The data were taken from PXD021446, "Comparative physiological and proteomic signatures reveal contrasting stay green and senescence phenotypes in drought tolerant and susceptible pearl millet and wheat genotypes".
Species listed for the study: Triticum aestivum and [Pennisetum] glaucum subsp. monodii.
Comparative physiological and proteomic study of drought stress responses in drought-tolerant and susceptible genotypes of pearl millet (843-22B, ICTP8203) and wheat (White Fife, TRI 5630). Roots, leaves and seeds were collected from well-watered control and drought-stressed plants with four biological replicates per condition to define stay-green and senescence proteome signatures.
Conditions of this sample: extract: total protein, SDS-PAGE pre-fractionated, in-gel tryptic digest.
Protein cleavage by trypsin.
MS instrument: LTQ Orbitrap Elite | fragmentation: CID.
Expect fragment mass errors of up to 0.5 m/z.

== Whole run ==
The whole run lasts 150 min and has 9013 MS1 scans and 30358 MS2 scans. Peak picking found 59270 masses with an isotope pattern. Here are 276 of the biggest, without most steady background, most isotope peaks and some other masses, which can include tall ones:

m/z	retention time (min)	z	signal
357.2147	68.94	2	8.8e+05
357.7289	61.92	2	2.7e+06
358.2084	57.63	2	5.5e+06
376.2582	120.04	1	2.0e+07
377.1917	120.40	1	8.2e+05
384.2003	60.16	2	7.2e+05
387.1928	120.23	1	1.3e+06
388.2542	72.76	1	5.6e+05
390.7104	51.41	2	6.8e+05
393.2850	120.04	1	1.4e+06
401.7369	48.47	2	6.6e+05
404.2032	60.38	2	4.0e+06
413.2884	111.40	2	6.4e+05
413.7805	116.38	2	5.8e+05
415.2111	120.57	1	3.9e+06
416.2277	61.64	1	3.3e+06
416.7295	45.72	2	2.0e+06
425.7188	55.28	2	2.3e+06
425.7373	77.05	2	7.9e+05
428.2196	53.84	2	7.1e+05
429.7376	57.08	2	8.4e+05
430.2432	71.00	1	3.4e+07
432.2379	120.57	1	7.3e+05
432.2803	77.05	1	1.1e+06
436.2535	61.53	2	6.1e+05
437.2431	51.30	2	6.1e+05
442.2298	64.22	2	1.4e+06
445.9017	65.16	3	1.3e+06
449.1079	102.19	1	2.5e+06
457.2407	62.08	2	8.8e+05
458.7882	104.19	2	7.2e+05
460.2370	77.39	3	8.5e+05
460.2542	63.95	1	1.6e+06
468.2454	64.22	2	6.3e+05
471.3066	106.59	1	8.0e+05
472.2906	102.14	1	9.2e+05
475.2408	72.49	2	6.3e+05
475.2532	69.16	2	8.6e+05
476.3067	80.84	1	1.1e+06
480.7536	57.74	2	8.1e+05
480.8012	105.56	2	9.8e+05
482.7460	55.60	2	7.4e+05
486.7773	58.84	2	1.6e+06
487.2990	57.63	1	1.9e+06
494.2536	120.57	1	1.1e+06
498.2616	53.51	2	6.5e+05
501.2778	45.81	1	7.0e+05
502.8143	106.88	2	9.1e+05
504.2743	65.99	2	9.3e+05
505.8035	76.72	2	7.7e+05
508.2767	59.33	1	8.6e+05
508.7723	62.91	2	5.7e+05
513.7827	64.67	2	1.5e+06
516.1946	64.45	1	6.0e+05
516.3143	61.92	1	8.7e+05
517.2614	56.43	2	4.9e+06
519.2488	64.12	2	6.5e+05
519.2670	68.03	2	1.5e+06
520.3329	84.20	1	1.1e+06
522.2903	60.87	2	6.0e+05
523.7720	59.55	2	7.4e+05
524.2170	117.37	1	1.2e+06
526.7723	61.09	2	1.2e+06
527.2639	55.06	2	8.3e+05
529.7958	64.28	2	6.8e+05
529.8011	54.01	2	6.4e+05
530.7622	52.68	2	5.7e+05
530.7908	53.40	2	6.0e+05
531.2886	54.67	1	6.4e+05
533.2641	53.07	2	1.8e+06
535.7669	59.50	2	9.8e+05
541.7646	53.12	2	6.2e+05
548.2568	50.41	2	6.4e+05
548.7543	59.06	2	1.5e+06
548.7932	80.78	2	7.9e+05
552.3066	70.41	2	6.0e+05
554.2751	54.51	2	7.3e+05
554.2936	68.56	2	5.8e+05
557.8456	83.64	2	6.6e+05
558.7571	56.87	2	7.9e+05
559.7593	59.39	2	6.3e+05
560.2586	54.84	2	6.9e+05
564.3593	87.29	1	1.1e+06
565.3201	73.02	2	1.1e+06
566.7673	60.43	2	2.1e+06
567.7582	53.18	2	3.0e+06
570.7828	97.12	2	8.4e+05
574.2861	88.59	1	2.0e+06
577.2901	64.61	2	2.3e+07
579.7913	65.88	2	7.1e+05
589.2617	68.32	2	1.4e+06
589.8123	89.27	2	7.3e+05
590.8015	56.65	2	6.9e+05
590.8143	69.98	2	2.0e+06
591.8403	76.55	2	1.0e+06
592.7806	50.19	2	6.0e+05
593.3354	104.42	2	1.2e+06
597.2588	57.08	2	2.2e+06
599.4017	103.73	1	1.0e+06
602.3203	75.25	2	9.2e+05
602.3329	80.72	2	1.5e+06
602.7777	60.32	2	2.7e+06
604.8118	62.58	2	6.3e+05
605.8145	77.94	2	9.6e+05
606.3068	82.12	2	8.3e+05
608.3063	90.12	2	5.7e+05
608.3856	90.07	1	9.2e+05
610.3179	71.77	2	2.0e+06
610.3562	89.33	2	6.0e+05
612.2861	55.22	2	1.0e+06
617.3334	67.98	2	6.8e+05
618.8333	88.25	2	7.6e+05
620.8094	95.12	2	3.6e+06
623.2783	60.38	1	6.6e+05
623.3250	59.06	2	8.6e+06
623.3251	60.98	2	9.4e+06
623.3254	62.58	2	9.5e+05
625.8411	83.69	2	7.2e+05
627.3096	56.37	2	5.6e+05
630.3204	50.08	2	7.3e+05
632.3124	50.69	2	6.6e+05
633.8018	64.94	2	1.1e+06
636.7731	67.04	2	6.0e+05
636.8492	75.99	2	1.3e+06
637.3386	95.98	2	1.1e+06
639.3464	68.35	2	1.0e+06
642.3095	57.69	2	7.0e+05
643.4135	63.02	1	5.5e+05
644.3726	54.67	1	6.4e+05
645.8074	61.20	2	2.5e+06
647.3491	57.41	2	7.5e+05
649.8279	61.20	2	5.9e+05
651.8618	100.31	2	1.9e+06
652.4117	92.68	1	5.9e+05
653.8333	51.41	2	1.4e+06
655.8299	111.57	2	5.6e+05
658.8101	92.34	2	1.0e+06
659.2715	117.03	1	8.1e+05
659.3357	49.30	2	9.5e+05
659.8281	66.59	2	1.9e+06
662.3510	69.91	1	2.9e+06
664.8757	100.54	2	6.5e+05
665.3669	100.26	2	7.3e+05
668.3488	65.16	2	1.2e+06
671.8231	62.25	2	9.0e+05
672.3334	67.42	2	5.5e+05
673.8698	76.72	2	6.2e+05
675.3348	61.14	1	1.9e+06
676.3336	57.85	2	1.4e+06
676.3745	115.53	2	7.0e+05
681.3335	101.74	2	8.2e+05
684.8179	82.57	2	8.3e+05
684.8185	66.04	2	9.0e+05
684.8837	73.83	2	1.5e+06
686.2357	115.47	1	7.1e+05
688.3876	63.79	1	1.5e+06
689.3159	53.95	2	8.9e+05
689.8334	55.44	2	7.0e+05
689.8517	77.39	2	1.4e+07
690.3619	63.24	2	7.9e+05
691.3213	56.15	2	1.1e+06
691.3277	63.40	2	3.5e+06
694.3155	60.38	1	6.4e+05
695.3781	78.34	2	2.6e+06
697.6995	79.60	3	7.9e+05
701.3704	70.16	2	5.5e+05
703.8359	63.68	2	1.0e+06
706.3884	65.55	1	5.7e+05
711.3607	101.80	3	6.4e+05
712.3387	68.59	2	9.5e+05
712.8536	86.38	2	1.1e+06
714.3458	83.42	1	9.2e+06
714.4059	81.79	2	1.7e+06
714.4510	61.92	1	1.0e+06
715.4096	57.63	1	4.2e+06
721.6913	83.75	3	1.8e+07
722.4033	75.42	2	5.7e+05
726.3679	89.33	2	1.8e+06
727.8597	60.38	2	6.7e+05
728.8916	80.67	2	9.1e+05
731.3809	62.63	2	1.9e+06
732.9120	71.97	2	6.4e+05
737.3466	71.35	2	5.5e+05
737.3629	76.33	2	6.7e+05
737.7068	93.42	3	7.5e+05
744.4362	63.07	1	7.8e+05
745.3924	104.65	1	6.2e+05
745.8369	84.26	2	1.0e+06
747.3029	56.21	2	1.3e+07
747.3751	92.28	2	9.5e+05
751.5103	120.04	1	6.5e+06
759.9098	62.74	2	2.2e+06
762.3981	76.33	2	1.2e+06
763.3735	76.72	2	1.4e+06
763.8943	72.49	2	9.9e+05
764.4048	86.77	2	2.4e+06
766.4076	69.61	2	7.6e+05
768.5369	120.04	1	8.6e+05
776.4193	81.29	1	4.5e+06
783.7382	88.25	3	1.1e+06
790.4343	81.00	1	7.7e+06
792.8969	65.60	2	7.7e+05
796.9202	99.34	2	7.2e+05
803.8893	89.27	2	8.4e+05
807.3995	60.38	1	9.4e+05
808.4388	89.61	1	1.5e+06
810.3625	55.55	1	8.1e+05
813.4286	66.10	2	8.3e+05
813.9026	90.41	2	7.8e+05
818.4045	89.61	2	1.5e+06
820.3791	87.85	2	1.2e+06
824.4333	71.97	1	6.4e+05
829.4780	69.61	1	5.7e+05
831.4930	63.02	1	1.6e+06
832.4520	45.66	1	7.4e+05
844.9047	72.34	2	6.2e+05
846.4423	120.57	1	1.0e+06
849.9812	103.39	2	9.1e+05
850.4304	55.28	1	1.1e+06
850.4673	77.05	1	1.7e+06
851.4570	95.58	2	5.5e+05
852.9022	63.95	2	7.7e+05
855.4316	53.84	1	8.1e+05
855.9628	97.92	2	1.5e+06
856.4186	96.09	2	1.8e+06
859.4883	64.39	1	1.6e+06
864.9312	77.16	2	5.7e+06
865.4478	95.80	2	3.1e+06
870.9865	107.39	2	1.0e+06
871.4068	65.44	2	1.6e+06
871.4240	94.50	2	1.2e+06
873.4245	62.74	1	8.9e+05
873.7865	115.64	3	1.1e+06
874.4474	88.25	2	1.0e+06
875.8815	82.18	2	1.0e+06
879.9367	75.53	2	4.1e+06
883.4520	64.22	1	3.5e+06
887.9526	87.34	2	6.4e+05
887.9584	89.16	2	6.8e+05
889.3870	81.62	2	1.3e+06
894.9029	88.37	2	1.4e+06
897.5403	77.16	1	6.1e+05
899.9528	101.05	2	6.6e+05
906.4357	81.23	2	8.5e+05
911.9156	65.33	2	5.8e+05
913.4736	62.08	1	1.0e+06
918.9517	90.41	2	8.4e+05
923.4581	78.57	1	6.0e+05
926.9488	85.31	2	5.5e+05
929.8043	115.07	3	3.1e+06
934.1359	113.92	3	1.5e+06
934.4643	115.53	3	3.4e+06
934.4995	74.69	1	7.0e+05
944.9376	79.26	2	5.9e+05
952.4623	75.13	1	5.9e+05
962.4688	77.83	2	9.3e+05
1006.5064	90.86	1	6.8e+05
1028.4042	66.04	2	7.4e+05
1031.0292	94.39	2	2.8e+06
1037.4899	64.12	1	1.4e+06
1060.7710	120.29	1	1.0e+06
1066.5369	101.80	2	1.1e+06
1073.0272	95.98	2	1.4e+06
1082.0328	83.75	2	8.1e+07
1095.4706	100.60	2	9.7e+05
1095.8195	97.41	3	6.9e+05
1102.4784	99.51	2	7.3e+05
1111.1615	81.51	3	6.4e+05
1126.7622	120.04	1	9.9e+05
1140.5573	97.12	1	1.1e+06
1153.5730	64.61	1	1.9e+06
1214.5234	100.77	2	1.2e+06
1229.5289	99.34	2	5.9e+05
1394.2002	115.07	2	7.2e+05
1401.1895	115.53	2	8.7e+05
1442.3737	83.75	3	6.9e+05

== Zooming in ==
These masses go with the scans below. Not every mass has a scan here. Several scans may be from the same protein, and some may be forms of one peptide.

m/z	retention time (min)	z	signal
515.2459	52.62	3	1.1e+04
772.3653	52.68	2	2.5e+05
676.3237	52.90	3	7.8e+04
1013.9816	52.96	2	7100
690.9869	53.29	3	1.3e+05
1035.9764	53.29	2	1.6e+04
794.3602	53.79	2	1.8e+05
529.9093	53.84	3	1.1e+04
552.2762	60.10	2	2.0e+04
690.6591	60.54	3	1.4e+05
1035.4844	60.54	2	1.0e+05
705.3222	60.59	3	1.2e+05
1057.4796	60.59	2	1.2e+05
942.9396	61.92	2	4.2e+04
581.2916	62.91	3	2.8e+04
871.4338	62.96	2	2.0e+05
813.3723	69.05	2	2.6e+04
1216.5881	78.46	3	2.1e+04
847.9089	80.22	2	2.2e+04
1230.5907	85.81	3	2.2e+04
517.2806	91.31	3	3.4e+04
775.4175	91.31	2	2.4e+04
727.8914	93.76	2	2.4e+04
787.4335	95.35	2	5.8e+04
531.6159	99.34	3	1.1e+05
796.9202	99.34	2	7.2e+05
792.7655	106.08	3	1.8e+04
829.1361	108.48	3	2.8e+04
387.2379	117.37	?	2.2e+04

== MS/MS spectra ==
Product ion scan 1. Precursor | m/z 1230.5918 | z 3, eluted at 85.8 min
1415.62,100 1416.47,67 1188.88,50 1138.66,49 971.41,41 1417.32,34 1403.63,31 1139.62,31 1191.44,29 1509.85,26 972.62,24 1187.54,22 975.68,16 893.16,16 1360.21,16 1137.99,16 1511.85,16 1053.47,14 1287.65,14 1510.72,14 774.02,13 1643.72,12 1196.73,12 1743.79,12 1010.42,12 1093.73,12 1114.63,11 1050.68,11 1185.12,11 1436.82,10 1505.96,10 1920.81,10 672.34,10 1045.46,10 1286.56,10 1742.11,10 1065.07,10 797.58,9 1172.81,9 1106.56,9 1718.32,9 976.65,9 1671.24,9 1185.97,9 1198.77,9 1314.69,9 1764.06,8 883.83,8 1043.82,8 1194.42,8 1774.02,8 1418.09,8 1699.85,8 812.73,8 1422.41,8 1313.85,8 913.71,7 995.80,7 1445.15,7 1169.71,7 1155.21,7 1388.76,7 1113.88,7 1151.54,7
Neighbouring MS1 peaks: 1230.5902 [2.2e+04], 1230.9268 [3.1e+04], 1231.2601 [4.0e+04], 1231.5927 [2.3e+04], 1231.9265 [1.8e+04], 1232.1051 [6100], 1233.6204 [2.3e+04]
Plausible peptides: no confident match

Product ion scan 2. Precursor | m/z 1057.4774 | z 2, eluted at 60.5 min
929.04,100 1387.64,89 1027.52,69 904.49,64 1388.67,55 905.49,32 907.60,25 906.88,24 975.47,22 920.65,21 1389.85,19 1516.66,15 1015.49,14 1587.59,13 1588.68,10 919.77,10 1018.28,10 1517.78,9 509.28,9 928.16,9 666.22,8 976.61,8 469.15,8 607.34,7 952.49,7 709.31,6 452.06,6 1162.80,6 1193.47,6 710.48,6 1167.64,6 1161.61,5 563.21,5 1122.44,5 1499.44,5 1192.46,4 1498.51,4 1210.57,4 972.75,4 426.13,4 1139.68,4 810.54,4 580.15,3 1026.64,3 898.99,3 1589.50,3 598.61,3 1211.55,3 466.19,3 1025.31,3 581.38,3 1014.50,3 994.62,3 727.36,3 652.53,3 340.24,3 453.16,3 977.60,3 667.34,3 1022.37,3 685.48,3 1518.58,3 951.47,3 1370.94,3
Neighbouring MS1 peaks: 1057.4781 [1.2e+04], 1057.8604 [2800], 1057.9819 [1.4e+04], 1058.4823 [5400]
Plausible peptides: {"EEPK[+43.0058]AEPEDAAPAEETTTR": 0.75, "[+43.0058]-EEPKAEPEDAAPAEETTTR": 0.15}
Source protein: a variant or close relative of Salt stress root protein RS1 (LOC123077887, A0A3B6GU98, Triticum aestivum)
Peak assignments, assuming the first:
| m/z | ion |
|---|---|
| 509.28 | b4-H2O |
| 607.34 | y5 |
| 709.31 | b6-H2O |
| 727.36 | b6 |
| 904.49 | y8 |
| 905.49 | y8 M+1 |
| 975.47 | y9 |
| 976.61 | y9 M+1 |
| 1122.44 | b10-NH3 |
| 1161.61 | y11 |
| 1192.46 | b11-H2O |
| 1193.47 | b11-NH3 |
| 1210.57 | b11 |
| 1211.55 | b11 M+1 |
| 1387.64 | y13 |
| 1388.67 | y13 M+1 |
| 1516.66 | y14 |
| 1517.78 | y14 M+1 |
| 1587.59 | y15 |
| 1588.68 | y15 M+1 |

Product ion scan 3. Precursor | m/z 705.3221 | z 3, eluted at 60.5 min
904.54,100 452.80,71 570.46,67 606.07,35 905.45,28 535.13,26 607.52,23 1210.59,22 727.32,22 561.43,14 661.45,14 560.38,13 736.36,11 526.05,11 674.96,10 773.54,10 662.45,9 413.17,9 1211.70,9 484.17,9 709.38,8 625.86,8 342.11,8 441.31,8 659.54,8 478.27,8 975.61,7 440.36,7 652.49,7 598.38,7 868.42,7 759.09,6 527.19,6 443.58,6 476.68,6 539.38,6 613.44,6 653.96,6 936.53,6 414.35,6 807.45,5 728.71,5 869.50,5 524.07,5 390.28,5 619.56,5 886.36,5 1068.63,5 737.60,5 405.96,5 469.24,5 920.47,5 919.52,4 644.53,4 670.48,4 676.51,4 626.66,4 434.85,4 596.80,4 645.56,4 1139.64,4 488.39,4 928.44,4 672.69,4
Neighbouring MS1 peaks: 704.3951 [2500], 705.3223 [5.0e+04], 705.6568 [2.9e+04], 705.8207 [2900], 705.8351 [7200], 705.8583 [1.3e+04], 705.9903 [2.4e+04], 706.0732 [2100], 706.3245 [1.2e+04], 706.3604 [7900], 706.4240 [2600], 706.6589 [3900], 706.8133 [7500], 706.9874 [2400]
Plausible peptides: {"EEPK[+43.0058]AEPEDAAPAEETTTR": 0.60, "[+43.0058]-EEPKAEPEDAAPAEETTTR": 0.20}
Source protein: a variant or close relative of Salt stress root protein RS1 (LOC123077887, A0A3B6GU98, Triticum aestivum), if the peptide is right
Peak assignments, assuming the first:
| m/z | ion |
|---|---|
| 413.17 | b7^2 |
| 452.80 | y8^2 |
| 478.27 | y4 |
| 488.39 | y9^2 |
| 526.05 | b9-H2O^2 |
| 535.13 | b9^2 |
| 561.43 | b10-H2O^2 |
| 570.46 | b10^2 |
| 598.38 | b5 |
| 606.07 | b11^2 |
| 607.52 | y5 |
| 709.38 | b6-H2O |
| 727.32 | b6 |
| 736.36 | y6 |
| 759.09 | y14^2 |
| 904.54 | y8 |
| 905.45 | y8 M+1 |
| 928.44 | y17^2 |
| 936.53 | b8-NH3 |
| 975.61 | y9 |
| 1068.63 | b9 |
| 1139.64 | b10 |
| 1210.59 | b11 |
| 1211.70 | b11 M+1 |

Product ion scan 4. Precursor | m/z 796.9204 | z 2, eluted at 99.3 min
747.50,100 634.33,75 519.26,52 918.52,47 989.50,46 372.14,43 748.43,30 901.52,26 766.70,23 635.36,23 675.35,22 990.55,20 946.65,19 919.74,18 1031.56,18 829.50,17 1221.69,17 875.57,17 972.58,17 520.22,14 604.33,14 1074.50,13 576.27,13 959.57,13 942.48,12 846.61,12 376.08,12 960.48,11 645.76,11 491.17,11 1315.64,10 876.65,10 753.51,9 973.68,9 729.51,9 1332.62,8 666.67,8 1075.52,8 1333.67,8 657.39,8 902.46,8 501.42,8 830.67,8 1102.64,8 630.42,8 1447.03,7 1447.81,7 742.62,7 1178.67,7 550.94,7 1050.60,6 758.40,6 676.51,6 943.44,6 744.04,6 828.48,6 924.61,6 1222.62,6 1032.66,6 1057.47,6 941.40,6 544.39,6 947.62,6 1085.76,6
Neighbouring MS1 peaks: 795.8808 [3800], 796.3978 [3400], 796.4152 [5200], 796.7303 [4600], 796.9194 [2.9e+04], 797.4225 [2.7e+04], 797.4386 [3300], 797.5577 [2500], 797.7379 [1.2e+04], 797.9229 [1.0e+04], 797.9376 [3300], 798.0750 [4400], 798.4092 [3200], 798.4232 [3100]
Plausible peptides: {"FLDDLAK[+43.0058]IDFPGAK": 0.90}
Source protein: Salt stress root protein RS1 (LOC123077887, A0A3B6GU98, Triticum aestivum)
Peak assignments:
| m/z | ion |
|---|---|
| 372.14 | y4 |
| 376.08 | b3 |
| 491.17 | b4 |
| 519.26 | y5 |
| 520.22 | y5 M+1 |
| 576.27 | a5 |
| 604.33 | b5 |
| 634.33 | y6 |
| 635.36 | y6 M+1 |
| 657.39 | b6-H2O |
| 675.35 | b6 |
| 676.51 | b6 M+1 |
| 747.50 | y7 |
| 748.43 | y7 M+1 |
| 828.48 | b7-H2O |
| 829.50 | b7-NH3 |
| 830.67 | b7-NH3 M+1 |
| 901.52 | y8-NH3 |
| 902.46 | y8-NH3 M+1 |
| 918.52 | y8 |
| 941.40 | b8-H2O |
| 942.48 | b8-NH3 |
| 943.44 | b8-NH3 M+1 |
| 959.57 | b8 |
| 972.58 | y9-NH3 |
| 973.68 | y9-NH3 M+1 |
| 989.50 | y9 |
| 990.55 | y9 M+1 |
| 1057.47 | b9-NH3 |
| 1074.50 | b9 |
| 1075.52 | b9 M+1 |
| 1085.76 | y10-NH3 |
| 1102.64 | y10 |
| 1221.69 | b10 |
| 1222.62 | b10 M+1 |
| 1315.64 | y12-NH3 |
| 1332.62 | y12 |
| 1333.67 | y12 M+1 |

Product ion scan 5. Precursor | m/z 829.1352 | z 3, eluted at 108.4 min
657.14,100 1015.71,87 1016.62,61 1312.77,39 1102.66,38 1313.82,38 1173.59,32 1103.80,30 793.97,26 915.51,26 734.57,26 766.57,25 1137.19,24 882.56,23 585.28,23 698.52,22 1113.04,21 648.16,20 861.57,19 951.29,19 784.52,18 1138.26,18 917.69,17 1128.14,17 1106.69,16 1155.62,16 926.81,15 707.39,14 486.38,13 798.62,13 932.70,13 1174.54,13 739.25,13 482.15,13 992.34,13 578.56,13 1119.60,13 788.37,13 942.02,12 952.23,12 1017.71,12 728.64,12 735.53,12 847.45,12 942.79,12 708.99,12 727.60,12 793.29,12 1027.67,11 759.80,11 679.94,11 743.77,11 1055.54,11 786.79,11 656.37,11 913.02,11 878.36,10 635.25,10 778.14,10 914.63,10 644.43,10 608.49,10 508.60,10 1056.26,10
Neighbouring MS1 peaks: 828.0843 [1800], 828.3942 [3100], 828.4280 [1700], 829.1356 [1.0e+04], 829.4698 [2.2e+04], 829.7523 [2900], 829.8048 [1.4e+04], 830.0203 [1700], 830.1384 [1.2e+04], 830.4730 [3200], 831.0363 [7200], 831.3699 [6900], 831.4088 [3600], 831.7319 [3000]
Plausible peptides: {"LVSDAVAK[+43.0058]SGTTPLSPAIVFILDK": 0.90}
Source protein: Salt stress root protein RS1 (LOC123077887, A0A3B6GU98, Triticum aestivum)
Peak assignments:
| m/z | ion |
|---|---|
| 486.38 | b10^2 or b5 |
| 585.28 | b6 |
| 608.49 | y11^2 |
| 656.37 | b7 |
| 657.14 | y12^2 |
| 707.39 | y13^2 |
| 734.57 | y6 |
| 735.53 | y6 M+1 |
| 784.52 | b16^2 |
| 847.45 | y7 |
| 915.51 | y17^2 |
| 951.29 | y18^2 |
| 1015.71 | y9 |
| 1016.62 | y9 M+1 |
| 1055.54 | b11-NH3 |
| 1056.26 | b21^2 |
| 1102.66 | y10 |
| 1103.80 | y10 M+1 |
| 1137.19 | y22^2 |
| 1155.62 | b12-H2O |
| 1173.59 | b12 |
| 1174.54 | b12 M+1 |
| 1312.77 | y12 |
| 1313.82 | y12 M+1 |

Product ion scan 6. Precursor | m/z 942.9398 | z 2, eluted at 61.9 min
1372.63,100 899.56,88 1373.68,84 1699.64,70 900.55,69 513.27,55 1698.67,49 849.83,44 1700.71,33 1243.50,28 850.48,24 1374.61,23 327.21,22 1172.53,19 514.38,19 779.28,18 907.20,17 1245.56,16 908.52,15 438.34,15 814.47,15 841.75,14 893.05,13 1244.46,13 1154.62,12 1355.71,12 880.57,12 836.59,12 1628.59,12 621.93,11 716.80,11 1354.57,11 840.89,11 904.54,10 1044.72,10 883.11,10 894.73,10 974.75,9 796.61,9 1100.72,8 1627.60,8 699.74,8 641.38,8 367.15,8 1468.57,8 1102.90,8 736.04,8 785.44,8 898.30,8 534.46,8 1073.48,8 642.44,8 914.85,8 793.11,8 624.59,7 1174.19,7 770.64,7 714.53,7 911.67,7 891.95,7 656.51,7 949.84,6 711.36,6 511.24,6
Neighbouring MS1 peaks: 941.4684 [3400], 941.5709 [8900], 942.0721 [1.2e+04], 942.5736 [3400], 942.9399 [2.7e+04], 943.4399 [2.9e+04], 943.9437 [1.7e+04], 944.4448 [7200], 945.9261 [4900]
Plausible peptides: {"EVAVEEKEEEAEPSAAPA": 0.99}
Source protein: Salt stress root protein RS1 (LOC123077887, A0A3B6GU98, Triticum aestivum)
Peak assignments:
| m/z | ion |
|---|---|
| 511.24 | b5-NH3 |
| 513.27 | y6 |
| 514.38 | y6 M+1 |
| 785.44 | b7 |
| 814.47 | b15^2 |
| 849.83 | b16^2 |
| 1154.62 | b10-H2O |
| 1172.53 | b10 |
| 1243.50 | b11 |
| 1244.46 | b11 M+1 |
| 1354.57 | b12-H2O |
| 1372.63 | b12 |
| 1373.68 | b12 M+1 |
| 1468.57 | y14-H2O |
| 1627.60 | b15 |
| 1698.67 | b16 |

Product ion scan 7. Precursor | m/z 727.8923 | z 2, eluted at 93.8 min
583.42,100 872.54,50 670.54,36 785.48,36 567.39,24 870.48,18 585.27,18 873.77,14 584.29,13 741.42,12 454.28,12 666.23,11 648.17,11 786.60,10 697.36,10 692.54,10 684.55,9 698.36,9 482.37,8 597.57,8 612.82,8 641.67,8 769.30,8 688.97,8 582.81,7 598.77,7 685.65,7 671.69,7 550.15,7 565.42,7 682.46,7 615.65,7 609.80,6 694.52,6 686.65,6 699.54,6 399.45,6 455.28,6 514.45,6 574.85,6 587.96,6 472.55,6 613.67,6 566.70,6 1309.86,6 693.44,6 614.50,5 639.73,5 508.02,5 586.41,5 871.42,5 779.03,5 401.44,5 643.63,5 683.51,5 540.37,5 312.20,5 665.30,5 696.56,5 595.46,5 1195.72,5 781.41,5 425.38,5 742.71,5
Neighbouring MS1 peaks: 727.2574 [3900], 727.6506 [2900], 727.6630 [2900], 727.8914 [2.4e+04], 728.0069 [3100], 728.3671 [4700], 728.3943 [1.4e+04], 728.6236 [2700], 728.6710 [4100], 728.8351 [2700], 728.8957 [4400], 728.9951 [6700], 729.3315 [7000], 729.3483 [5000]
Plausible peptides: {"[+43.0058]-VVETIEASPPEIK": 0.90}
Source protein: a variant or close relative of Salt stress root protein RS1 (LOC123077887, A0A3B6GU98, Triticum aestivum)
Peak assignments:
| m/z | ion |
|---|---|
| 454.28 | b4-H2O |
| 565.42 | y5-H2O |
| 567.39 | b5-H2O |
| 583.42 | y5 |
| 584.29 | y5 M+1 |
| 585.27 | b5 |
| 586.41 | b5 M+1 |
| 648.17 | y12-H2O^2 |
| 670.54 | y6 |
| 671.69 | y6 M+1 |
| 696.56 | b6-H2O |
| 697.36 | b6-NH3 |
| 741.42 | y7 |
| 785.48 | b7 |
| 786.60 | b7 M+1 |
| 870.48 | y8 |
| 871.42 | y8 M+1 |
| 872.54 | b8 |

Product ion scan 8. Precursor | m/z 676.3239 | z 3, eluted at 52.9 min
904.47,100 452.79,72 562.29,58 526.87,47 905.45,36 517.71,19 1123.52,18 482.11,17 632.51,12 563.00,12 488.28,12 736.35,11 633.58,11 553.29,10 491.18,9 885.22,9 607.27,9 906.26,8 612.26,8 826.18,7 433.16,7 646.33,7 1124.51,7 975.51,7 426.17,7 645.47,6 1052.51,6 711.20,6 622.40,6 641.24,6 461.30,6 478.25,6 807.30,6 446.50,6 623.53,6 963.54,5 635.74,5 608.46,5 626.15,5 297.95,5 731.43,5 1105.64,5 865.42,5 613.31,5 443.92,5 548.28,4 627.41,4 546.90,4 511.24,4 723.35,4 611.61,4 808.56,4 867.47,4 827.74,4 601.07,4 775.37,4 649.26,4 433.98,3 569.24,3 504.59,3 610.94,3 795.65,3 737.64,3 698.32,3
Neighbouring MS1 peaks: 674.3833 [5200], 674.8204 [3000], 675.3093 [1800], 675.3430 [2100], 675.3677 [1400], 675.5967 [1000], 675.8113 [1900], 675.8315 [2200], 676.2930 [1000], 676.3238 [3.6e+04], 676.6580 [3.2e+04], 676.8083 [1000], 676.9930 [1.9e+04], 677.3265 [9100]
Plausible peptides: {"EEPKAEPEAAAPAEETTTR": 0.99}
Source protein: Salt stress root protein RS1 (LOC123077887, A0A3B6GU98, Triticum aestivum)
Peak assignments:
| m/z | ion |
|---|---|
| 452.79 | y8^2 |
| 478.25 | y4 |
| 482.11 | b9-H2O^2 |
| 488.28 | y9^2 |
| 491.18 | b9^2 |
| 517.71 | b10-H2O^2 |
| 526.87 | b10^2 |
| 553.29 | b11-H2O^2 |
| 562.29 | b11^2 |
| 607.27 | y5 |
| 610.94 | b12^2 |
| 646.33 | b13^2 |
| 736.35 | y6 |
| 775.37 | b15^2 |
| 807.30 | y7 |
| 885.22 | y17^2 |
| 904.47 | y8 |
| 905.45 | y8 M+1 |
| 975.51 | y9 |
| 1052.51 | b10 |
| 1123.52 | b11 |
| 1124.51 | b11 M+1 |

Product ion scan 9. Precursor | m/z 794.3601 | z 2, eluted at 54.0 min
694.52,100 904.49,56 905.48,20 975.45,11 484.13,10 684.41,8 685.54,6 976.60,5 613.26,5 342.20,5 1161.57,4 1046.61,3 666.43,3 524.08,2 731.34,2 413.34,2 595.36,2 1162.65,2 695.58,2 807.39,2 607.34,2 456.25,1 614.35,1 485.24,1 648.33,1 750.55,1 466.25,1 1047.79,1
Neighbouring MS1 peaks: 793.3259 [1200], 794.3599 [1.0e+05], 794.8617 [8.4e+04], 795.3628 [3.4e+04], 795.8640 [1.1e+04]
Plausible peptides: {"AEPEDAAPAEETTTR": 0.99}
Source protein: a variant or close relative of Salt stress root protein RS1 (LOC123077887, A0A3B6GU98, Triticum aestivum)
Peak assignments:
| m/z | ion |
|---|---|
| 595.36 | b6-H2O |
| 607.34 | y5 |
| 613.26 | b6 |
| 614.35 | b6 M+1 |
| 666.43 | b7-H2O |
| 684.41 | b7 |
| 694.52 | y13^2 |
| 904.49 | y8 |
| 905.48 | y8 M+1 |
| 975.45 | y9 |
| 976.60 | y9 M+1 |
| 1046.61 | y10 |
| 1047.79 | y10 M+1 |
| 1161.57 | y11 |
| 1162.65 | y11 M+1 |

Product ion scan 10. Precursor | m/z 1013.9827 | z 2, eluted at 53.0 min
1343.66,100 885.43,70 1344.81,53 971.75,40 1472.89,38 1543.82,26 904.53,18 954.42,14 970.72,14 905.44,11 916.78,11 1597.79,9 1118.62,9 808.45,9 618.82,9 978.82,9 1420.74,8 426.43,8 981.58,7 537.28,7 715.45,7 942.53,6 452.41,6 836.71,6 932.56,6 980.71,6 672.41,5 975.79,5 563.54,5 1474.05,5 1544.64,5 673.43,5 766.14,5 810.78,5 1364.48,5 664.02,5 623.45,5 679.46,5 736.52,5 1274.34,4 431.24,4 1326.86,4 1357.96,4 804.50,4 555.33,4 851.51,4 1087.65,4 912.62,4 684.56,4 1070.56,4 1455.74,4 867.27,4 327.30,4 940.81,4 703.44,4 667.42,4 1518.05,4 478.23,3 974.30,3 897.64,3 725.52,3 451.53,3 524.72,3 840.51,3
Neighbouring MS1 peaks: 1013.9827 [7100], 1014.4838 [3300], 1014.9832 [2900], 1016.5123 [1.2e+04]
The same neutral mass as scan 8, in a different charge state and at about the same time. Recurring here: that scan's y4, y6, y8 and y17^2.
Plausible peptides: {"EEPKAEPEAAAPAEETTTR": 0.99}
Source protein: Salt stress root protein RS1 (LOC123077887, A0A3B6GU98, Triticum aestivum)
Peak assignments:
| m/z | ion |
|---|---|
| 478.23 | y4 |
| 537.28 | b5-H2O |
| 555.33 | b5 |
| 667.42 | b6-NH3 |
| 672.41 | y13^2 |
| 736.52 | y6 |
| 885.43 | y17^2 |
| 904.53 | y8 |
| 905.44 | y8 M+1 |
| 981.58 | b9 |
| 1343.66 | y13 |
| 1344.81 | y13 M+1 |
| 1420.74 | b14 |
| 1455.74 | y14-NH3 |
| 1472.89 | y14 |
| 1474.05 | y14 M+1 |
| 1543.82 | y15 |
| 1544.64 | y15 M+1 |

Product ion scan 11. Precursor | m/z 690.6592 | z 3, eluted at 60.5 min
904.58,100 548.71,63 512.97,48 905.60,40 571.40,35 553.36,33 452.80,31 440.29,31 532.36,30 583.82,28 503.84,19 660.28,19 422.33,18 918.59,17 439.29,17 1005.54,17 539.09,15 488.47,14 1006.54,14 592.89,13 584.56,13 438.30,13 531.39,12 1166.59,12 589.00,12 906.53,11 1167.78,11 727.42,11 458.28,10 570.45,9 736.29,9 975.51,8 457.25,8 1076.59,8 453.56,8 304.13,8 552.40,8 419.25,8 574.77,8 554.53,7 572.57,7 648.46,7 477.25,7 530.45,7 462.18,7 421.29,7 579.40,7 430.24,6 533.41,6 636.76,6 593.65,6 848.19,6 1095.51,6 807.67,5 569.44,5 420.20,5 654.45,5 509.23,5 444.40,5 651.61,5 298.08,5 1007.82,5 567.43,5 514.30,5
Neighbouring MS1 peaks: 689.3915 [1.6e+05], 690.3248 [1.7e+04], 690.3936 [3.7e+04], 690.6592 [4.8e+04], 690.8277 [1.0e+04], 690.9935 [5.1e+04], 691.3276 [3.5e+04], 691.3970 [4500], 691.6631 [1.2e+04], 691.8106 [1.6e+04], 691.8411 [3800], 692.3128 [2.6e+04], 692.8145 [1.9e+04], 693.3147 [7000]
Relative to scan 8, the neutral mass is about 43.01 Da heavier. Shared peaks include scan 8's y6, y8, y8^2, y9 and y9^2. Moved by the same mass, divided by the ion's charge: scan 8's b9^2 to 512.97, b10 to 1095.51, b10^2 to 548.71, b11 to 1166.59, b11^2 to 583.82.
Plausible peptides: {"EEPK[+43.0058]AEPEAAAPAEETTTR": 0.75, "[+43.0058]-EEPKAEPEAAAPAEETTTR": 0.10}
Source protein: Salt stress root protein RS1 (LOC123077887, A0A3B6GU98, Triticum aestivum), if the peptide is right
Peak assignments, assuming the first:
| m/z | ion |
|---|---|
| 304.13 | y5^2 |
| 452.80 | y8^2 |
| 477.25 | b8^2 |
| 488.47 | y9^2 |
| 503.84 | b9-H2O^2 |
| 509.23 | b4-H2O |
| 512.97 | b9^2 |
| 548.71 | b10^2 |
| 583.82 | b11^2 |
| 727.42 | b6 |
| 736.29 | y6 |
| 904.58 | y8 |
| 905.60 | y8 M+1 |
| 975.51 | y9 |
| 1095.51 | b10 |
| 1166.59 | b11 |

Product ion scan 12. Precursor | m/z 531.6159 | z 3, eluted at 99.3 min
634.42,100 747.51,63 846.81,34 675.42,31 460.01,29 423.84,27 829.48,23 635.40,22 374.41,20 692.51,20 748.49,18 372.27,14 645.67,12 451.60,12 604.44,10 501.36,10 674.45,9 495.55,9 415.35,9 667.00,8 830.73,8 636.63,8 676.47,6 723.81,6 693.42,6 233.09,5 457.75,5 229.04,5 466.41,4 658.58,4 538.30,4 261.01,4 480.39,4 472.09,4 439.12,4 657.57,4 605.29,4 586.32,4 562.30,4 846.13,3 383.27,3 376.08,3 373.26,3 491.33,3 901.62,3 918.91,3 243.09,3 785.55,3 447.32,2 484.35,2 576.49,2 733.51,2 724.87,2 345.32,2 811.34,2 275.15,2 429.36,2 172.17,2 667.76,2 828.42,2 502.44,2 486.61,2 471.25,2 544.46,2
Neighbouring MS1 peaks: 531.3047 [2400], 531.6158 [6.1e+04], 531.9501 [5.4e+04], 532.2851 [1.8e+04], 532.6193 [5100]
Same neutral mass as scan 4, at another charge and at about the same time. The peaks in common include that scan's b4, b5, b6, y4, y6 and y7.
Plausible peptides: {"FLDDLAK[+43.0058]IDFPGAK": 0.90}
Source protein: Salt stress root protein RS1 (LOC123077887, A0A3B6GU98, Triticum aestivum)
Peak assignments:
| m/z | ion |
|---|---|
| 372.27 | y4 |
| 373.26 | y4 M+1 |
| 374.41 | y7^2 |
| 423.84 | b7^2 |
| 460.01 | y8^2 |
| 480.39 | b8^2 |
| 491.33 | b4 |
| 495.55 | y9^2 |
| 501.36 | y5-H2O |
| 502.44 | y5-H2O M+1 |
| 586.32 | b5-H2O |
| 604.44 | b5 |
| 605.29 | b5 M+1 |
| 634.42 | y6 |
| 635.40 | y6 M+1 |
| 667.00 | y12^2 |
| 675.42 | b6 |
| 676.47 | b6 M+1 |
| 747.51 | y7 |
| 748.49 | y7 M+1 |
| 829.48 | b7-NH3 |

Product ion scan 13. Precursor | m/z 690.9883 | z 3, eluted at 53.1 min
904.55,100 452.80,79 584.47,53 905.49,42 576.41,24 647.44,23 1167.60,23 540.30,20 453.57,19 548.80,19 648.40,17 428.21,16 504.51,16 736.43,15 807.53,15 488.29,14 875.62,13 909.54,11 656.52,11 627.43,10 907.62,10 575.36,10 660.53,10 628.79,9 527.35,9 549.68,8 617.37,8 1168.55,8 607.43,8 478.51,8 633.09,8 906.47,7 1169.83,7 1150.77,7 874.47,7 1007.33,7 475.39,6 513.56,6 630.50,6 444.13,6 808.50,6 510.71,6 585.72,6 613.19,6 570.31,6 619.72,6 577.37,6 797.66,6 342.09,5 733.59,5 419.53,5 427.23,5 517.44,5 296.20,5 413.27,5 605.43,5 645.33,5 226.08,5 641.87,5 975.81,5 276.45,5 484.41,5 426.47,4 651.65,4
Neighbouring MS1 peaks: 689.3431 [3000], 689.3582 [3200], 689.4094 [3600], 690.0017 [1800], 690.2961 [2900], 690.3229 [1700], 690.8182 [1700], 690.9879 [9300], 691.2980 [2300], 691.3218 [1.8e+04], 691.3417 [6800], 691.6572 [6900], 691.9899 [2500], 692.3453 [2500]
Relative to scan 9, this peptide measures about 483.24 Da heavier. Shared peaks include scan 9's y5 and y8. Shifted by that mass: scan 9's b7 to 1167.60 (b11 here).
Plausible peptides: {"EEPKAEPEDAAPAEETTTR": 0.99}
Source protein: a variant or close relative of Salt stress root protein RS1 (LOC123077887, A0A3B6GU98, Triticum aestivum)
Peak assignments:
| m/z | ion |
|---|---|
| 452.80 | y8^2 |
| 478.51 | y4 |
| 484.41 | b4 |
| 488.29 | y9^2 |
| 504.51 | b9-H2O^2 |
| 513.56 | b9^2 |
| 527.35 | a5 |
| 548.80 | b10^2 |
| 575.36 | b11-H2O^2 |
| 584.47 | b11^2 |
| 607.43 | y5 |
| 633.09 | b12^2 |
| 736.43 | y6 |
| 797.66 | b15^2 |
| 807.53 | y7 |
| 808.50 | y7 M+1 |
| 904.55 | y8 |
| 905.49 | y8 M+1 |
| 1167.60 | b11 |
| 1168.55 | b11 M+1 |

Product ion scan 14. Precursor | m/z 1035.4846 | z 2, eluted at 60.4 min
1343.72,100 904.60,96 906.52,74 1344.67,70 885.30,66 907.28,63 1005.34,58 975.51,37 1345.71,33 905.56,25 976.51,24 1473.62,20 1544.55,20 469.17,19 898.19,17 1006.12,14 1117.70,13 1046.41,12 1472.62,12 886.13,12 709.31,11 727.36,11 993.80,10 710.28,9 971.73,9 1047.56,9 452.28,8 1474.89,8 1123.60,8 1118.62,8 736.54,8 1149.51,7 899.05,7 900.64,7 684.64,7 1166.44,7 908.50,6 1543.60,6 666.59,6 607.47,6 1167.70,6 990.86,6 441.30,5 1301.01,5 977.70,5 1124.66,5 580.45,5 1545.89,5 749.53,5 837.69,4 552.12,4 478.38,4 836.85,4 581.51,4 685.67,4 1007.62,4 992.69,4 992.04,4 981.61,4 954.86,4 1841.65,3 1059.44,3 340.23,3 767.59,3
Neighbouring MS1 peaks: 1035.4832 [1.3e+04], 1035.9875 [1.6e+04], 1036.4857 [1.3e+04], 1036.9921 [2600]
Compared with scan 10, the neutral mass is about 43.00 Da heavier. Recurring here: scan 10's y4, y6, y8, y13, y14 and y15. Moved by the same mass, divided by the ion's charge: scan 10's y17^2 to 906.52.
Plausible peptides: {"EEPK[+43.0058]AEPEAAAPAEETTTR": 0.55, "[+43.0058]-EEPKAEPEAAAPAEETTTR": 0.25}
Source protein: Salt stress root protein RS1 (LOC123077887, A0A3B6GU98, Triticum aestivum)
Peak assignments, assuming the first:
| m/z | ion |
|---|---|
| 478.38 | y4 |
| 580.45 | b5-H2O |
| 607.47 | y5 |
| 709.31 | b6-H2O |
| 727.36 | b6 |
| 736.54 | y6 |
| 898.19 | b17^2 or y17-NH3^2 |
| 904.60 | y8 |
| 905.56 | y8 M+1 |
| 906.52 | y17^2 |
| 975.51 | y9 |
| 976.51 | y9 M+1 |
| 1007.62 | b9-NH3 |
| 1046.41 | y10 |
| 1047.56 | y10 M+1 |
| 1117.70 | y11 |
| 1118.62 | y11 M+1 |
| 1149.51 | b11-NH3 |
| 1166.44 | b11 |
| 1343.72 | y13 |
| 1344.67 | y13 M+1 |
| 1472.62 | y14 |
| 1543.60 | y15 |

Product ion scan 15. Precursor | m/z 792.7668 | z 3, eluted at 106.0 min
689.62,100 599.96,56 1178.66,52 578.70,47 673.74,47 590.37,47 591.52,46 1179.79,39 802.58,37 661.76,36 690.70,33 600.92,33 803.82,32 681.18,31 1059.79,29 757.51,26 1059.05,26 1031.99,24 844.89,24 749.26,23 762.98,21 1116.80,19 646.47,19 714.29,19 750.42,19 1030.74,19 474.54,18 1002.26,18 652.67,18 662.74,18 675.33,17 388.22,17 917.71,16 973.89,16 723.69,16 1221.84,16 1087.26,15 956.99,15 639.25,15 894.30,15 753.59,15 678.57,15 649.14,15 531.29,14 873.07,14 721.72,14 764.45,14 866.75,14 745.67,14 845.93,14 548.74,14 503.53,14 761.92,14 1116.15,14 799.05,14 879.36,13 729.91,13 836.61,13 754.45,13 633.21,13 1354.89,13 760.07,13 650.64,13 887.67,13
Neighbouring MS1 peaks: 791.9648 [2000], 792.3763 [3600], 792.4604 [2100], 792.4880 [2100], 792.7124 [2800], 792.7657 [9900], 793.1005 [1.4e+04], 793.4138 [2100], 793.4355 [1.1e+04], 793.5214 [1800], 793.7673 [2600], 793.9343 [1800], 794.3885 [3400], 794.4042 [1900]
Plausible peptides: {"FLDDLAKIDFPGAK[+43.0058]LVSDAVAK": 0.90}
Source protein: Salt stress root protein RS1 (LOC123077887, A0A3B6GU98, Triticum aestivum)
Peak assignments:
| m/z | ion |
|---|---|
| 388.22 | y4 |
| 503.53 | y5 |
| 590.37 | y6 |
| 599.96 | y12^2 |
| 673.74 | y13^2 |
| 675.33 | b6 |
| 689.62 | y7 |
| 690.70 | y7 M+1 |
| 802.58 | y8 |
| 844.89 | b15^2 |
| 894.30 | b16^2 |
| 973.89 | y9 |
| 1030.74 | b19^2 |
| 1059.05 | y20^2 |
| 1178.66 | b10 |
| 1179.79 | b10 M+1 |

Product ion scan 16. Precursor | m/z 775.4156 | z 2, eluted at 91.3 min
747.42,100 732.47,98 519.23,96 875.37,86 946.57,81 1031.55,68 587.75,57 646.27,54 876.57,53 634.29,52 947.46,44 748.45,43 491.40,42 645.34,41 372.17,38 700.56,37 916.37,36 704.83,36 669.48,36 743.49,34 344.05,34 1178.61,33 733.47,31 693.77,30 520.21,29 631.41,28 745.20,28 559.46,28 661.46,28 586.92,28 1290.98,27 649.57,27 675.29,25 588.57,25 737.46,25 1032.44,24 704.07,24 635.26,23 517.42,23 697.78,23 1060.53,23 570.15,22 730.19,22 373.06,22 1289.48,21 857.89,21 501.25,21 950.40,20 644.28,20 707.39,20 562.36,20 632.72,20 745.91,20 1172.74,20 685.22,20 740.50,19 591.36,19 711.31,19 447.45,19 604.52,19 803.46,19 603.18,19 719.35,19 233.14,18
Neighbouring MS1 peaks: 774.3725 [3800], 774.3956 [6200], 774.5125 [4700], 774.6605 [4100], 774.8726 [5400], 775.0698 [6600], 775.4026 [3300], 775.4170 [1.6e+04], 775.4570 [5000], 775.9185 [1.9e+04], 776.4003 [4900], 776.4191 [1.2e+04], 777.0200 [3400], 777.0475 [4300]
Against scan 12, the neutral mass is about 43.01 Da lighter. Shared peaks include that scan's b4, b6, y4, y6 and y7. Shifted by that mass, divided by the ion's charge: scan 12's y12^2 to 645.34.
Plausible peptides: {"FLDDLAKIDFPGAK": 0.99}
Source protein: Salt stress root protein RS1 (LOC123077887, A0A3B6GU98, Triticum aestivum)
Peak assignments:
| m/z | ion |
|---|---|
| 233.14 | a2 |
| 372.17 | y4 |
| 491.40 | b4 |
| 501.25 | y5-H2O |
| 519.23 | y5 |
| 520.21 | y5 M+1 |
| 587.75 | y11^2 |
| 634.29 | y6 |
| 635.26 | y6 M+1 |
| 645.34 | y12^2 |
| 675.29 | b6 |
| 747.42 | y7 |
| 748.45 | y7 M+1 |
| 803.46 | b7 |
| 875.37 | y8 |
| 876.57 | y8 M+1 |
| 916.37 | b8 |
| 946.57 | y9 |
| 947.46 | y9 M+1 |
| 1031.55 | b9 |
| 1032.44 | b9 M+1 |
| 1178.61 | b10 |

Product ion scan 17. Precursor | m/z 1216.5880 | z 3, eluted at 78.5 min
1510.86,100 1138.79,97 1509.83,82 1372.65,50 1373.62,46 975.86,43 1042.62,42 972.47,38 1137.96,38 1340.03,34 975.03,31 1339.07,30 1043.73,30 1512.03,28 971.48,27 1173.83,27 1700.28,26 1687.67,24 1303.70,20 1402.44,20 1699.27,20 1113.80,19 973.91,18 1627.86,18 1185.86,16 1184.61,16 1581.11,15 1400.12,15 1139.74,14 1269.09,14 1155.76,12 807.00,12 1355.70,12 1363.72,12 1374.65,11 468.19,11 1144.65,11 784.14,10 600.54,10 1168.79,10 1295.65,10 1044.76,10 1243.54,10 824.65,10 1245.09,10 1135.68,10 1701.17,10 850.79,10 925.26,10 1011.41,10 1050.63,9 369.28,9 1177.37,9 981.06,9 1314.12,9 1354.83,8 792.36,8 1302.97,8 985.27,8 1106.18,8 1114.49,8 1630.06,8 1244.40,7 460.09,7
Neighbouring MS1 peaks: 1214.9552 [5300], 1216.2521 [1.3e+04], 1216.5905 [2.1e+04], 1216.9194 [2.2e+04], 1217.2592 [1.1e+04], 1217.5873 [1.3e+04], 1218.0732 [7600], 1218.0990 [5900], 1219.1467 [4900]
Plausible peptides: {"EVAVEEKEEEAEPSAAPAEAAPVEAAAPAAEVVEEK selected as M+1": 0.90}
Source protein: Salt stress root protein RS1 (LOC123077887, A0A3B6GU98, Triticum aestivum)
Peak assignments:
| m/z | ion |
|---|---|
| 971.48 | y9 |
| 975.03 | y20^2 |
| 1042.62 | y10 |
| 1043.73 | y10 M+1 |
| 1113.80 | y11 |
| 1137.96 | y24^2 |
| 1144.65 | a10 |
| 1184.61 | y12 |
| 1243.54 | b11 |
| 1244.40 | b11 M+1 |
| 1295.65 | y13-H2O |
| 1302.97 | y27^2 |
| 1339.07 | b27^2 |
| 1355.70 | b12-NH3 |
| 1372.65 | b12 |
| 1373.62 | b12 M+1 |
| 1509.83 | y15 |
| 1581.11 | y16 |
| 1627.86 | b15 |

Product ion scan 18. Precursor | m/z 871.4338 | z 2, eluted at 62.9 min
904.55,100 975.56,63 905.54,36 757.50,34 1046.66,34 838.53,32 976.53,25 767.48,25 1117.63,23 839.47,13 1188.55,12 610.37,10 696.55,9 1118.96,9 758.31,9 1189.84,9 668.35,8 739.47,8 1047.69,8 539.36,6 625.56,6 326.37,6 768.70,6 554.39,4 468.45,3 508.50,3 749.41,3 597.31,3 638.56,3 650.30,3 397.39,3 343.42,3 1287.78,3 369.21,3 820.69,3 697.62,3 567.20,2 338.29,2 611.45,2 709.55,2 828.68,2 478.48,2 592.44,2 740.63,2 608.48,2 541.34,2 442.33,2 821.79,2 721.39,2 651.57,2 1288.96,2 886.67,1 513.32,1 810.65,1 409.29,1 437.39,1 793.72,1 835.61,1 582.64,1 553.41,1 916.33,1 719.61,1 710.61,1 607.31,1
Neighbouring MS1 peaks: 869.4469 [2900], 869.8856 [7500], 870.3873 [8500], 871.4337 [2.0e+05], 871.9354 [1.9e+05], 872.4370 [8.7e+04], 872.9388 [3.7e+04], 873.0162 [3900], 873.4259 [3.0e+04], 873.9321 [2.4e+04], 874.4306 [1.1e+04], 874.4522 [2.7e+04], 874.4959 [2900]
Plausible peptides: {"VEPEVAAAAPAEETTTR": 0.99}
Source protein: a variant or close relative of Salt stress root protein RS1 (LOC123077887, A0A3B6GU98, Triticum aestivum)
Peak assignments:
| m/z | ion |
|---|---|
| 326.37 | b3 |
| 478.48 | y4 |
| 554.39 | b5 |
| 625.56 | b6 |
| 668.35 | a7 |
| 696.55 | b7 |
| 697.62 | b7 M+1 |
| 739.47 | a8 |
| 749.41 | b8-H2O |
| 757.50 | y15^2 |
| 767.48 | b8 |
| 838.53 | b9 |
| 839.47 | b9 M+1 |
| 904.55 | y8 |
| 905.54 | y8 M+1 |
| 975.56 | y9 |
| 976.53 | y9 M+1 |
| 1046.66 | y10 |
| 1047.69 | y10 M+1 |
| 1117.63 | y11 |
| 1188.55 | y12 |
| 1287.78 | y13 |
| 1288.96 | y13 M+1 |

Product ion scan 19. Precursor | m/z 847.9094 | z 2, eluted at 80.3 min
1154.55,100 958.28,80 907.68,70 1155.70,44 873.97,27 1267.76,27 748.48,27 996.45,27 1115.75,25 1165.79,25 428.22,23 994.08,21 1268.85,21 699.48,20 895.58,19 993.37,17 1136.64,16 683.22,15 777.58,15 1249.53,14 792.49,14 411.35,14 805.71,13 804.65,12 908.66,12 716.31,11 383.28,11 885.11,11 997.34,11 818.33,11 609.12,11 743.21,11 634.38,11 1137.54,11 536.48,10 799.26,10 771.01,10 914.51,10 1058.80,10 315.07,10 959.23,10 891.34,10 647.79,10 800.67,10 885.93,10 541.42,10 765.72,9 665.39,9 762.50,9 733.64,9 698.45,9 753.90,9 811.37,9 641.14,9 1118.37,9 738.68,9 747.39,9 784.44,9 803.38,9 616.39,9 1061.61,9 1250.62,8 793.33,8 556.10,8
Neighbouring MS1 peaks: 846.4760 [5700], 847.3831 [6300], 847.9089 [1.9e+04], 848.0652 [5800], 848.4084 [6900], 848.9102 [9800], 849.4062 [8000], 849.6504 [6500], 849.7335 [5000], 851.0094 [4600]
Plausible peptides: {"ANEIIGTTTEEMVMR": 0.99}
Source protein: Aminopeptidase (CFC21_080104, A0A9R1I1L3, Triticum aestivum)
Peak assignments:
| m/z | ion |
|---|---|
| 315.07 | b3 |
| 411.35 | b4-NH3 |
| 428.22 | b4 |
| 536.48 | y4 |
| 541.42 | b5 |
| 634.38 | y11^2 |
| 665.39 | y5 |
| 699.48 | b7 |
| 800.67 | b8 |
| 895.58 | y7 |
| 996.45 | y8 |
| 997.34 | y8 M+1 |
| 1154.55 | y10 |
| 1155.70 | y10 M+1 |
| 1267.76 | y11 |
| 1268.85 | y11 M+1 |

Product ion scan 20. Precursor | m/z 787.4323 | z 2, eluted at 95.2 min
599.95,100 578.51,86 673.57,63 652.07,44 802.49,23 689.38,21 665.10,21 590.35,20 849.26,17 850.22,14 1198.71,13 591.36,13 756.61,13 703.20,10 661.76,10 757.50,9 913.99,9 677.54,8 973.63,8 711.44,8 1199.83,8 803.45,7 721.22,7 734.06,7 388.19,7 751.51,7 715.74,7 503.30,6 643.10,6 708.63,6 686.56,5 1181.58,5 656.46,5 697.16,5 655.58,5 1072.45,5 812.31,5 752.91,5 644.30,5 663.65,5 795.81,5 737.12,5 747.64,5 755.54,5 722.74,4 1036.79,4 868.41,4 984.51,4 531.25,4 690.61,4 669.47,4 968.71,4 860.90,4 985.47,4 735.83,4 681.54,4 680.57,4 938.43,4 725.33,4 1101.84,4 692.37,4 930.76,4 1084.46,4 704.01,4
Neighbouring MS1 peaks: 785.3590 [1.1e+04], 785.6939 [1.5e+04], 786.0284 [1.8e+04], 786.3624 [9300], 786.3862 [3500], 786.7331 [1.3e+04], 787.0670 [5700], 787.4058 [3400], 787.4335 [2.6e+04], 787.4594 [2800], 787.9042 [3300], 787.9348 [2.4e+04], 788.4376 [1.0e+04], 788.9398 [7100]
Compared with scan 15, the neutral mass is about 802.43 Da lighter. Recurring here: that scan's y4, y5, y6, y7, y8, y9, y12^2 and y13^2.
Plausible peptides: {"IDFPGAK[+43.0058]LVSDAVAK": 0.75}
Source protein: Salt stress root protein RS1 (LOC123077887, A0A3B6GU98, Triticum aestivum), if the peptide is right
Peak assignments:
| m/z | ion |
|---|---|
| 388.19 | y4 |
| 503.30 | y5 |
| 590.35 | y6 |
| 599.95 | y12^2 |
| 673.57 | y13^2 |
| 689.38 | y7 |
| 802.49 | y8 |
| 803.45 | y8 M+1 |
| 868.41 | b8-NH3 |
| 973.63 | y9 |
| 984.51 | b9 |
| 1198.71 | y12 |
| 1199.83 | y12 M+1 |

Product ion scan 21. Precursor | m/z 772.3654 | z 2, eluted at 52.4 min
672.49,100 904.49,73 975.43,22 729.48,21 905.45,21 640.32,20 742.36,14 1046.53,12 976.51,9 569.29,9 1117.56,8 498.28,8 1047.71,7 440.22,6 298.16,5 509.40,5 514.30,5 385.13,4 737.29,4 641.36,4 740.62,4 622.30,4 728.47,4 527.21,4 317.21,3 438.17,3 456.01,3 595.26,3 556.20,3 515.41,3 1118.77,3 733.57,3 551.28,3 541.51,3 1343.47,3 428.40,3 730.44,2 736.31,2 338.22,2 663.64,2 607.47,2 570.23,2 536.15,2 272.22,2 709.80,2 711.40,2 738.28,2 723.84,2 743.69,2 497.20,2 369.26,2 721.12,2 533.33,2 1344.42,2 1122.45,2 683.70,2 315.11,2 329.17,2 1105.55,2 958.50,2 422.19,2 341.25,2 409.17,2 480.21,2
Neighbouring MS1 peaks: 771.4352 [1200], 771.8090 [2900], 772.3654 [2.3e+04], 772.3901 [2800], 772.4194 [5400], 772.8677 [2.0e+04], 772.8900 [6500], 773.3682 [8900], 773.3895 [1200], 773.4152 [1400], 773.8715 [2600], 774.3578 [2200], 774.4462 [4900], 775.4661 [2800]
Compared with scan 8, the neutral mass is about 483.23 Da lighter. The peaks in common include that scan's y5, y6, y8 and y9. Shifted by that mass: that scan's b10 to 569.29 (b6 here), b11 to 640.32 (b7 here).
Plausible peptides: {"AEPEAAAPAEETTTR": 0.99}
Source protein: Salt stress root protein RS1 (LOC123077887, A0A3B6GU98, Triticum aestivum)
Peak assignments:
| m/z | ion |
|---|---|
| 298.16 | b3 |
| 409.17 | b4-H2O |
| 480.21 | b5-H2O |
| 498.28 | b5 |
| 551.28 | b6-H2O |
| 569.29 | b6 |
| 570.23 | b6 M+1 |
| 607.47 | y5 |
| 622.30 | b7-H2O |
| 640.32 | b7 |
| 641.36 | b7 M+1 |
| 672.49 | y13^2 |
| 736.31 | y6 |
| 737.29 | b8 |
| 738.28 | b8 M+1 |
| 904.49 | y8 |
| 905.45 | y8 M+1 |
| 958.50 | y9-NH3 |
| 975.43 | y9 |
| 976.51 | y9 M+1 |
| 1046.53 | y10 |
| 1047.71 | y10 M+1 |
| 1117.56 | y11 |

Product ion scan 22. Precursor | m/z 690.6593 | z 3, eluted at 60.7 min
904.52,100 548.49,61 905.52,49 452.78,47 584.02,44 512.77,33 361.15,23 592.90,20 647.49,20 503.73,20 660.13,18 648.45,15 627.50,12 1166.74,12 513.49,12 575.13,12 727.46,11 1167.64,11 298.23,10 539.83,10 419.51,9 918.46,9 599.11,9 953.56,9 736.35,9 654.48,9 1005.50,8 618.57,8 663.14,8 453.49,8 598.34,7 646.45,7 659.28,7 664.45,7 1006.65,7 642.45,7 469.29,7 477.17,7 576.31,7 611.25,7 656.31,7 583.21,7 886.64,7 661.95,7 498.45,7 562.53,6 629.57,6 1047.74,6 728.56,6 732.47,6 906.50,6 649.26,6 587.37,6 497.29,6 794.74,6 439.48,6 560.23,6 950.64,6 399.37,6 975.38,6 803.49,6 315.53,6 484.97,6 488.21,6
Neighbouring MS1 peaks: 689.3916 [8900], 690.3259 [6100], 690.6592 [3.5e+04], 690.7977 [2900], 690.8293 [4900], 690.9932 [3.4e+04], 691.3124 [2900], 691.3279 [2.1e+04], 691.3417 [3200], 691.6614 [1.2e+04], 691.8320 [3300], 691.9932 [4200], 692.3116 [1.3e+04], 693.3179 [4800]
Compared with scan 10, the neutral mass is about 43.01 Da heavier. The peaks in common include scan 10's y6 and y8. Shifted by that mass: scan 10's b5 to 598.34.
Plausible peptides: {"EEPK[+43.0058]AEPEAAAPAEETTTR": 0.70, "[+43.0058]-EEPKAEPEAAAPAEETTTR": 0.15}
Source protein: Salt stress root protein RS1 (LOC123077887, A0A3B6GU98, Triticum aestivum)
Peak assignments, assuming the first:
| m/z | ion |
|---|---|
| 452.78 | y8^2 |
| 512.77 | b9^2 |
| 548.49 | b10^2 |
| 575.13 | b11-H2O^2 |
| 584.02 | b11^2 |
| 598.34 | b5 |
| 727.46 | b6 |
| 728.56 | b6 M+1 |
| 732.47 | b14^2 |
| 736.35 | y6 |
| 904.52 | y8 |
| 905.52 | y8 M+1 |
| 953.56 | b8 |
| 1166.74 | b11 |
| 1167.64 | b11 M+1 |

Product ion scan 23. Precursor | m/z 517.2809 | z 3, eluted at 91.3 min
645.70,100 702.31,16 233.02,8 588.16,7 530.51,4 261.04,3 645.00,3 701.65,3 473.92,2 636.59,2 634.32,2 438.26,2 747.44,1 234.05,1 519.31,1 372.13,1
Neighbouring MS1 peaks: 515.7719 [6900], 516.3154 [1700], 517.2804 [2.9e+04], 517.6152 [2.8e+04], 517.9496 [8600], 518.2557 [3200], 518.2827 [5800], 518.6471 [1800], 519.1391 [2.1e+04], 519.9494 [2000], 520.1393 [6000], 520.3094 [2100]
Same neutral mass as scan 16, at another charge and at about the same time. Shared peaks include that scan's y5, y6, y7, y11^2 and y12^2.
Plausible peptides: {"FLDDLAKIDFPGAK": 0.99}
Source protein: Salt stress root protein RS1 (LOC123077887, A0A3B6GU98, Triticum aestivum)
Peak assignments:
| m/z | ion |
|---|---|
| 233.02 | a2 |
| 261.04 | b2 |
| 473.92 | y9^2 |
| 519.31 | y5 |
| 530.51 | y10^2 |
| 588.16 | y11^2 |
| 634.32 | y6 |
| 645.70 | y12^2 |
| 702.31 | b13^2 or y13^2 |
| 747.44 | y7 |

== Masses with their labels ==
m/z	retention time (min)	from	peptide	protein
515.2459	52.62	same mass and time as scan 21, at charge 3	AEPEAAAPAEETTTR	Salt stress root protein RS1 (A0A3B6GU98)
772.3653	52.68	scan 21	AEPEAAAPAEETTTR	Salt stress root protein RS1 (A0A3B6GU98)
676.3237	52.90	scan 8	EEPKAEPEAAAPAEETTTR	Salt stress root protein RS1 (A0A3B6GU98)
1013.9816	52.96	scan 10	EEPKAEPEAAAPAEETTTR	Salt stress root protein RS1 (A0A3B6GU98)
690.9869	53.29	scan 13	EEPKAEPEDAAPAEETTTR	a variant or close relative of Salt stress root protein RS1 (A0A3B6GU98)
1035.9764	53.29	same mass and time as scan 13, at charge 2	EEPKAEPEDAAPAEETTTR	a variant or close relative of Salt stress root protein RS1 (A0A3B6GU98)
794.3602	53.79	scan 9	AEPEDAAPAEETTTR	a variant or close relative of Salt stress root protein RS1 (A0A3B6GU98)
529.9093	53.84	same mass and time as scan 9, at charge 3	AEPEDAAPAEETTTR	a variant or close relative of Salt stress root protein RS1 (A0A3B6GU98)
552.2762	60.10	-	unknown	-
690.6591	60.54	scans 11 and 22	EEPK[+43.0058]AEPEAAAPAEETTTR (uncertain)	Salt stress root protein RS1 (A0A3B6GU98), if the peptide is right
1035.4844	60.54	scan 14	EEPK[+43.0058]AEPEAAAPAEETTTR (site uncertain)	Salt stress root protein RS1 (A0A3B6GU98)
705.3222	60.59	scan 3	EEPK[+43.0058]AEPEDAAPAEETTTR (uncertain)	a variant or close relative of Salt stress root protein RS1 (A0A3B6GU98), if the peptide is right
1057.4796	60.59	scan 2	EEPK[+43.0058]AEPEDAAPAEETTTR (site uncertain)	a variant or close relative of Salt stress root protein RS1 (A0A3B6GU98)
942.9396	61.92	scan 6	EVAVEEKEEEAEPSAAPA	Salt stress root protein RS1 (A0A3B6GU98)
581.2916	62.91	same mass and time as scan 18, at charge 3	VEPEVAAAAPAEETTTR	a variant or close relative of Salt stress root protein RS1 (A0A3B6GU98)
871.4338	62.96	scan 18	VEPEVAAAAPAEETTTR	a variant or close relative of Salt stress root protein RS1 (A0A3B6GU98)
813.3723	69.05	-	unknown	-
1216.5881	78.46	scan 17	EVAVEEKEEEAEPSAAPAEAAPVEAAAPAAEVVEEK selected as M+1	Salt stress root protein RS1 (A0A3B6GU98)
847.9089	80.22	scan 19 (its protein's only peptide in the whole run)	ANEIIGTTTEEMVMR	Aminopeptidase (A0A9R1I1L3) (rests on one peptide)
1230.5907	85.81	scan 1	unknown	-
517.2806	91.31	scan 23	FLDDLAKIDFPGAK	Salt stress root protein RS1 (A0A3B6GU98)
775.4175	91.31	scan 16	FLDDLAKIDFPGAK	Salt stress root protein RS1 (A0A3B6GU98)
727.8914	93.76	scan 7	[+43.0058]-VVETIEASPPEIK	a variant or close relative of Salt stress root protein RS1 (A0A3B6GU98)
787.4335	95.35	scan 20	IDFPGAK[+43.0058]LVSDAVAK (uncertain)	Salt stress root protein RS1 (A0A3B6GU98), if the peptide is right
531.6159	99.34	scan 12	FLDDLAK[+43.0058]IDFPGAK	Salt stress root protein RS1 (A0A3B6GU98)
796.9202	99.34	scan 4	FLDDLAK[+43.0058]IDFPGAK	Salt stress root protein RS1 (A0A3B6GU98)
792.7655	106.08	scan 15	FLDDLAKIDFPGAK[+43.0058]LVSDAVAK	Salt stress root protein RS1 (A0A3B6GU98)
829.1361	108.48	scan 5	LVSDAVAK[+43.0058]SGTTPLSPAIVFILDK	Salt stress root protein RS1 (A0A3B6GU98)
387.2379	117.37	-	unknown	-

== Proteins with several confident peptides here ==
- Scans 2, 4, 5, 6, 7, 8, 9, 10, 12, 13, 14, 15, 16, 17, 18, 21, 22 and 23: 11 peptides of Salt stress root protein RS1 (LOC123077887, A0A3B6GU98, Triticum aestivum) or of its close relatives. Scans 3, 11 and 20 may belong here too.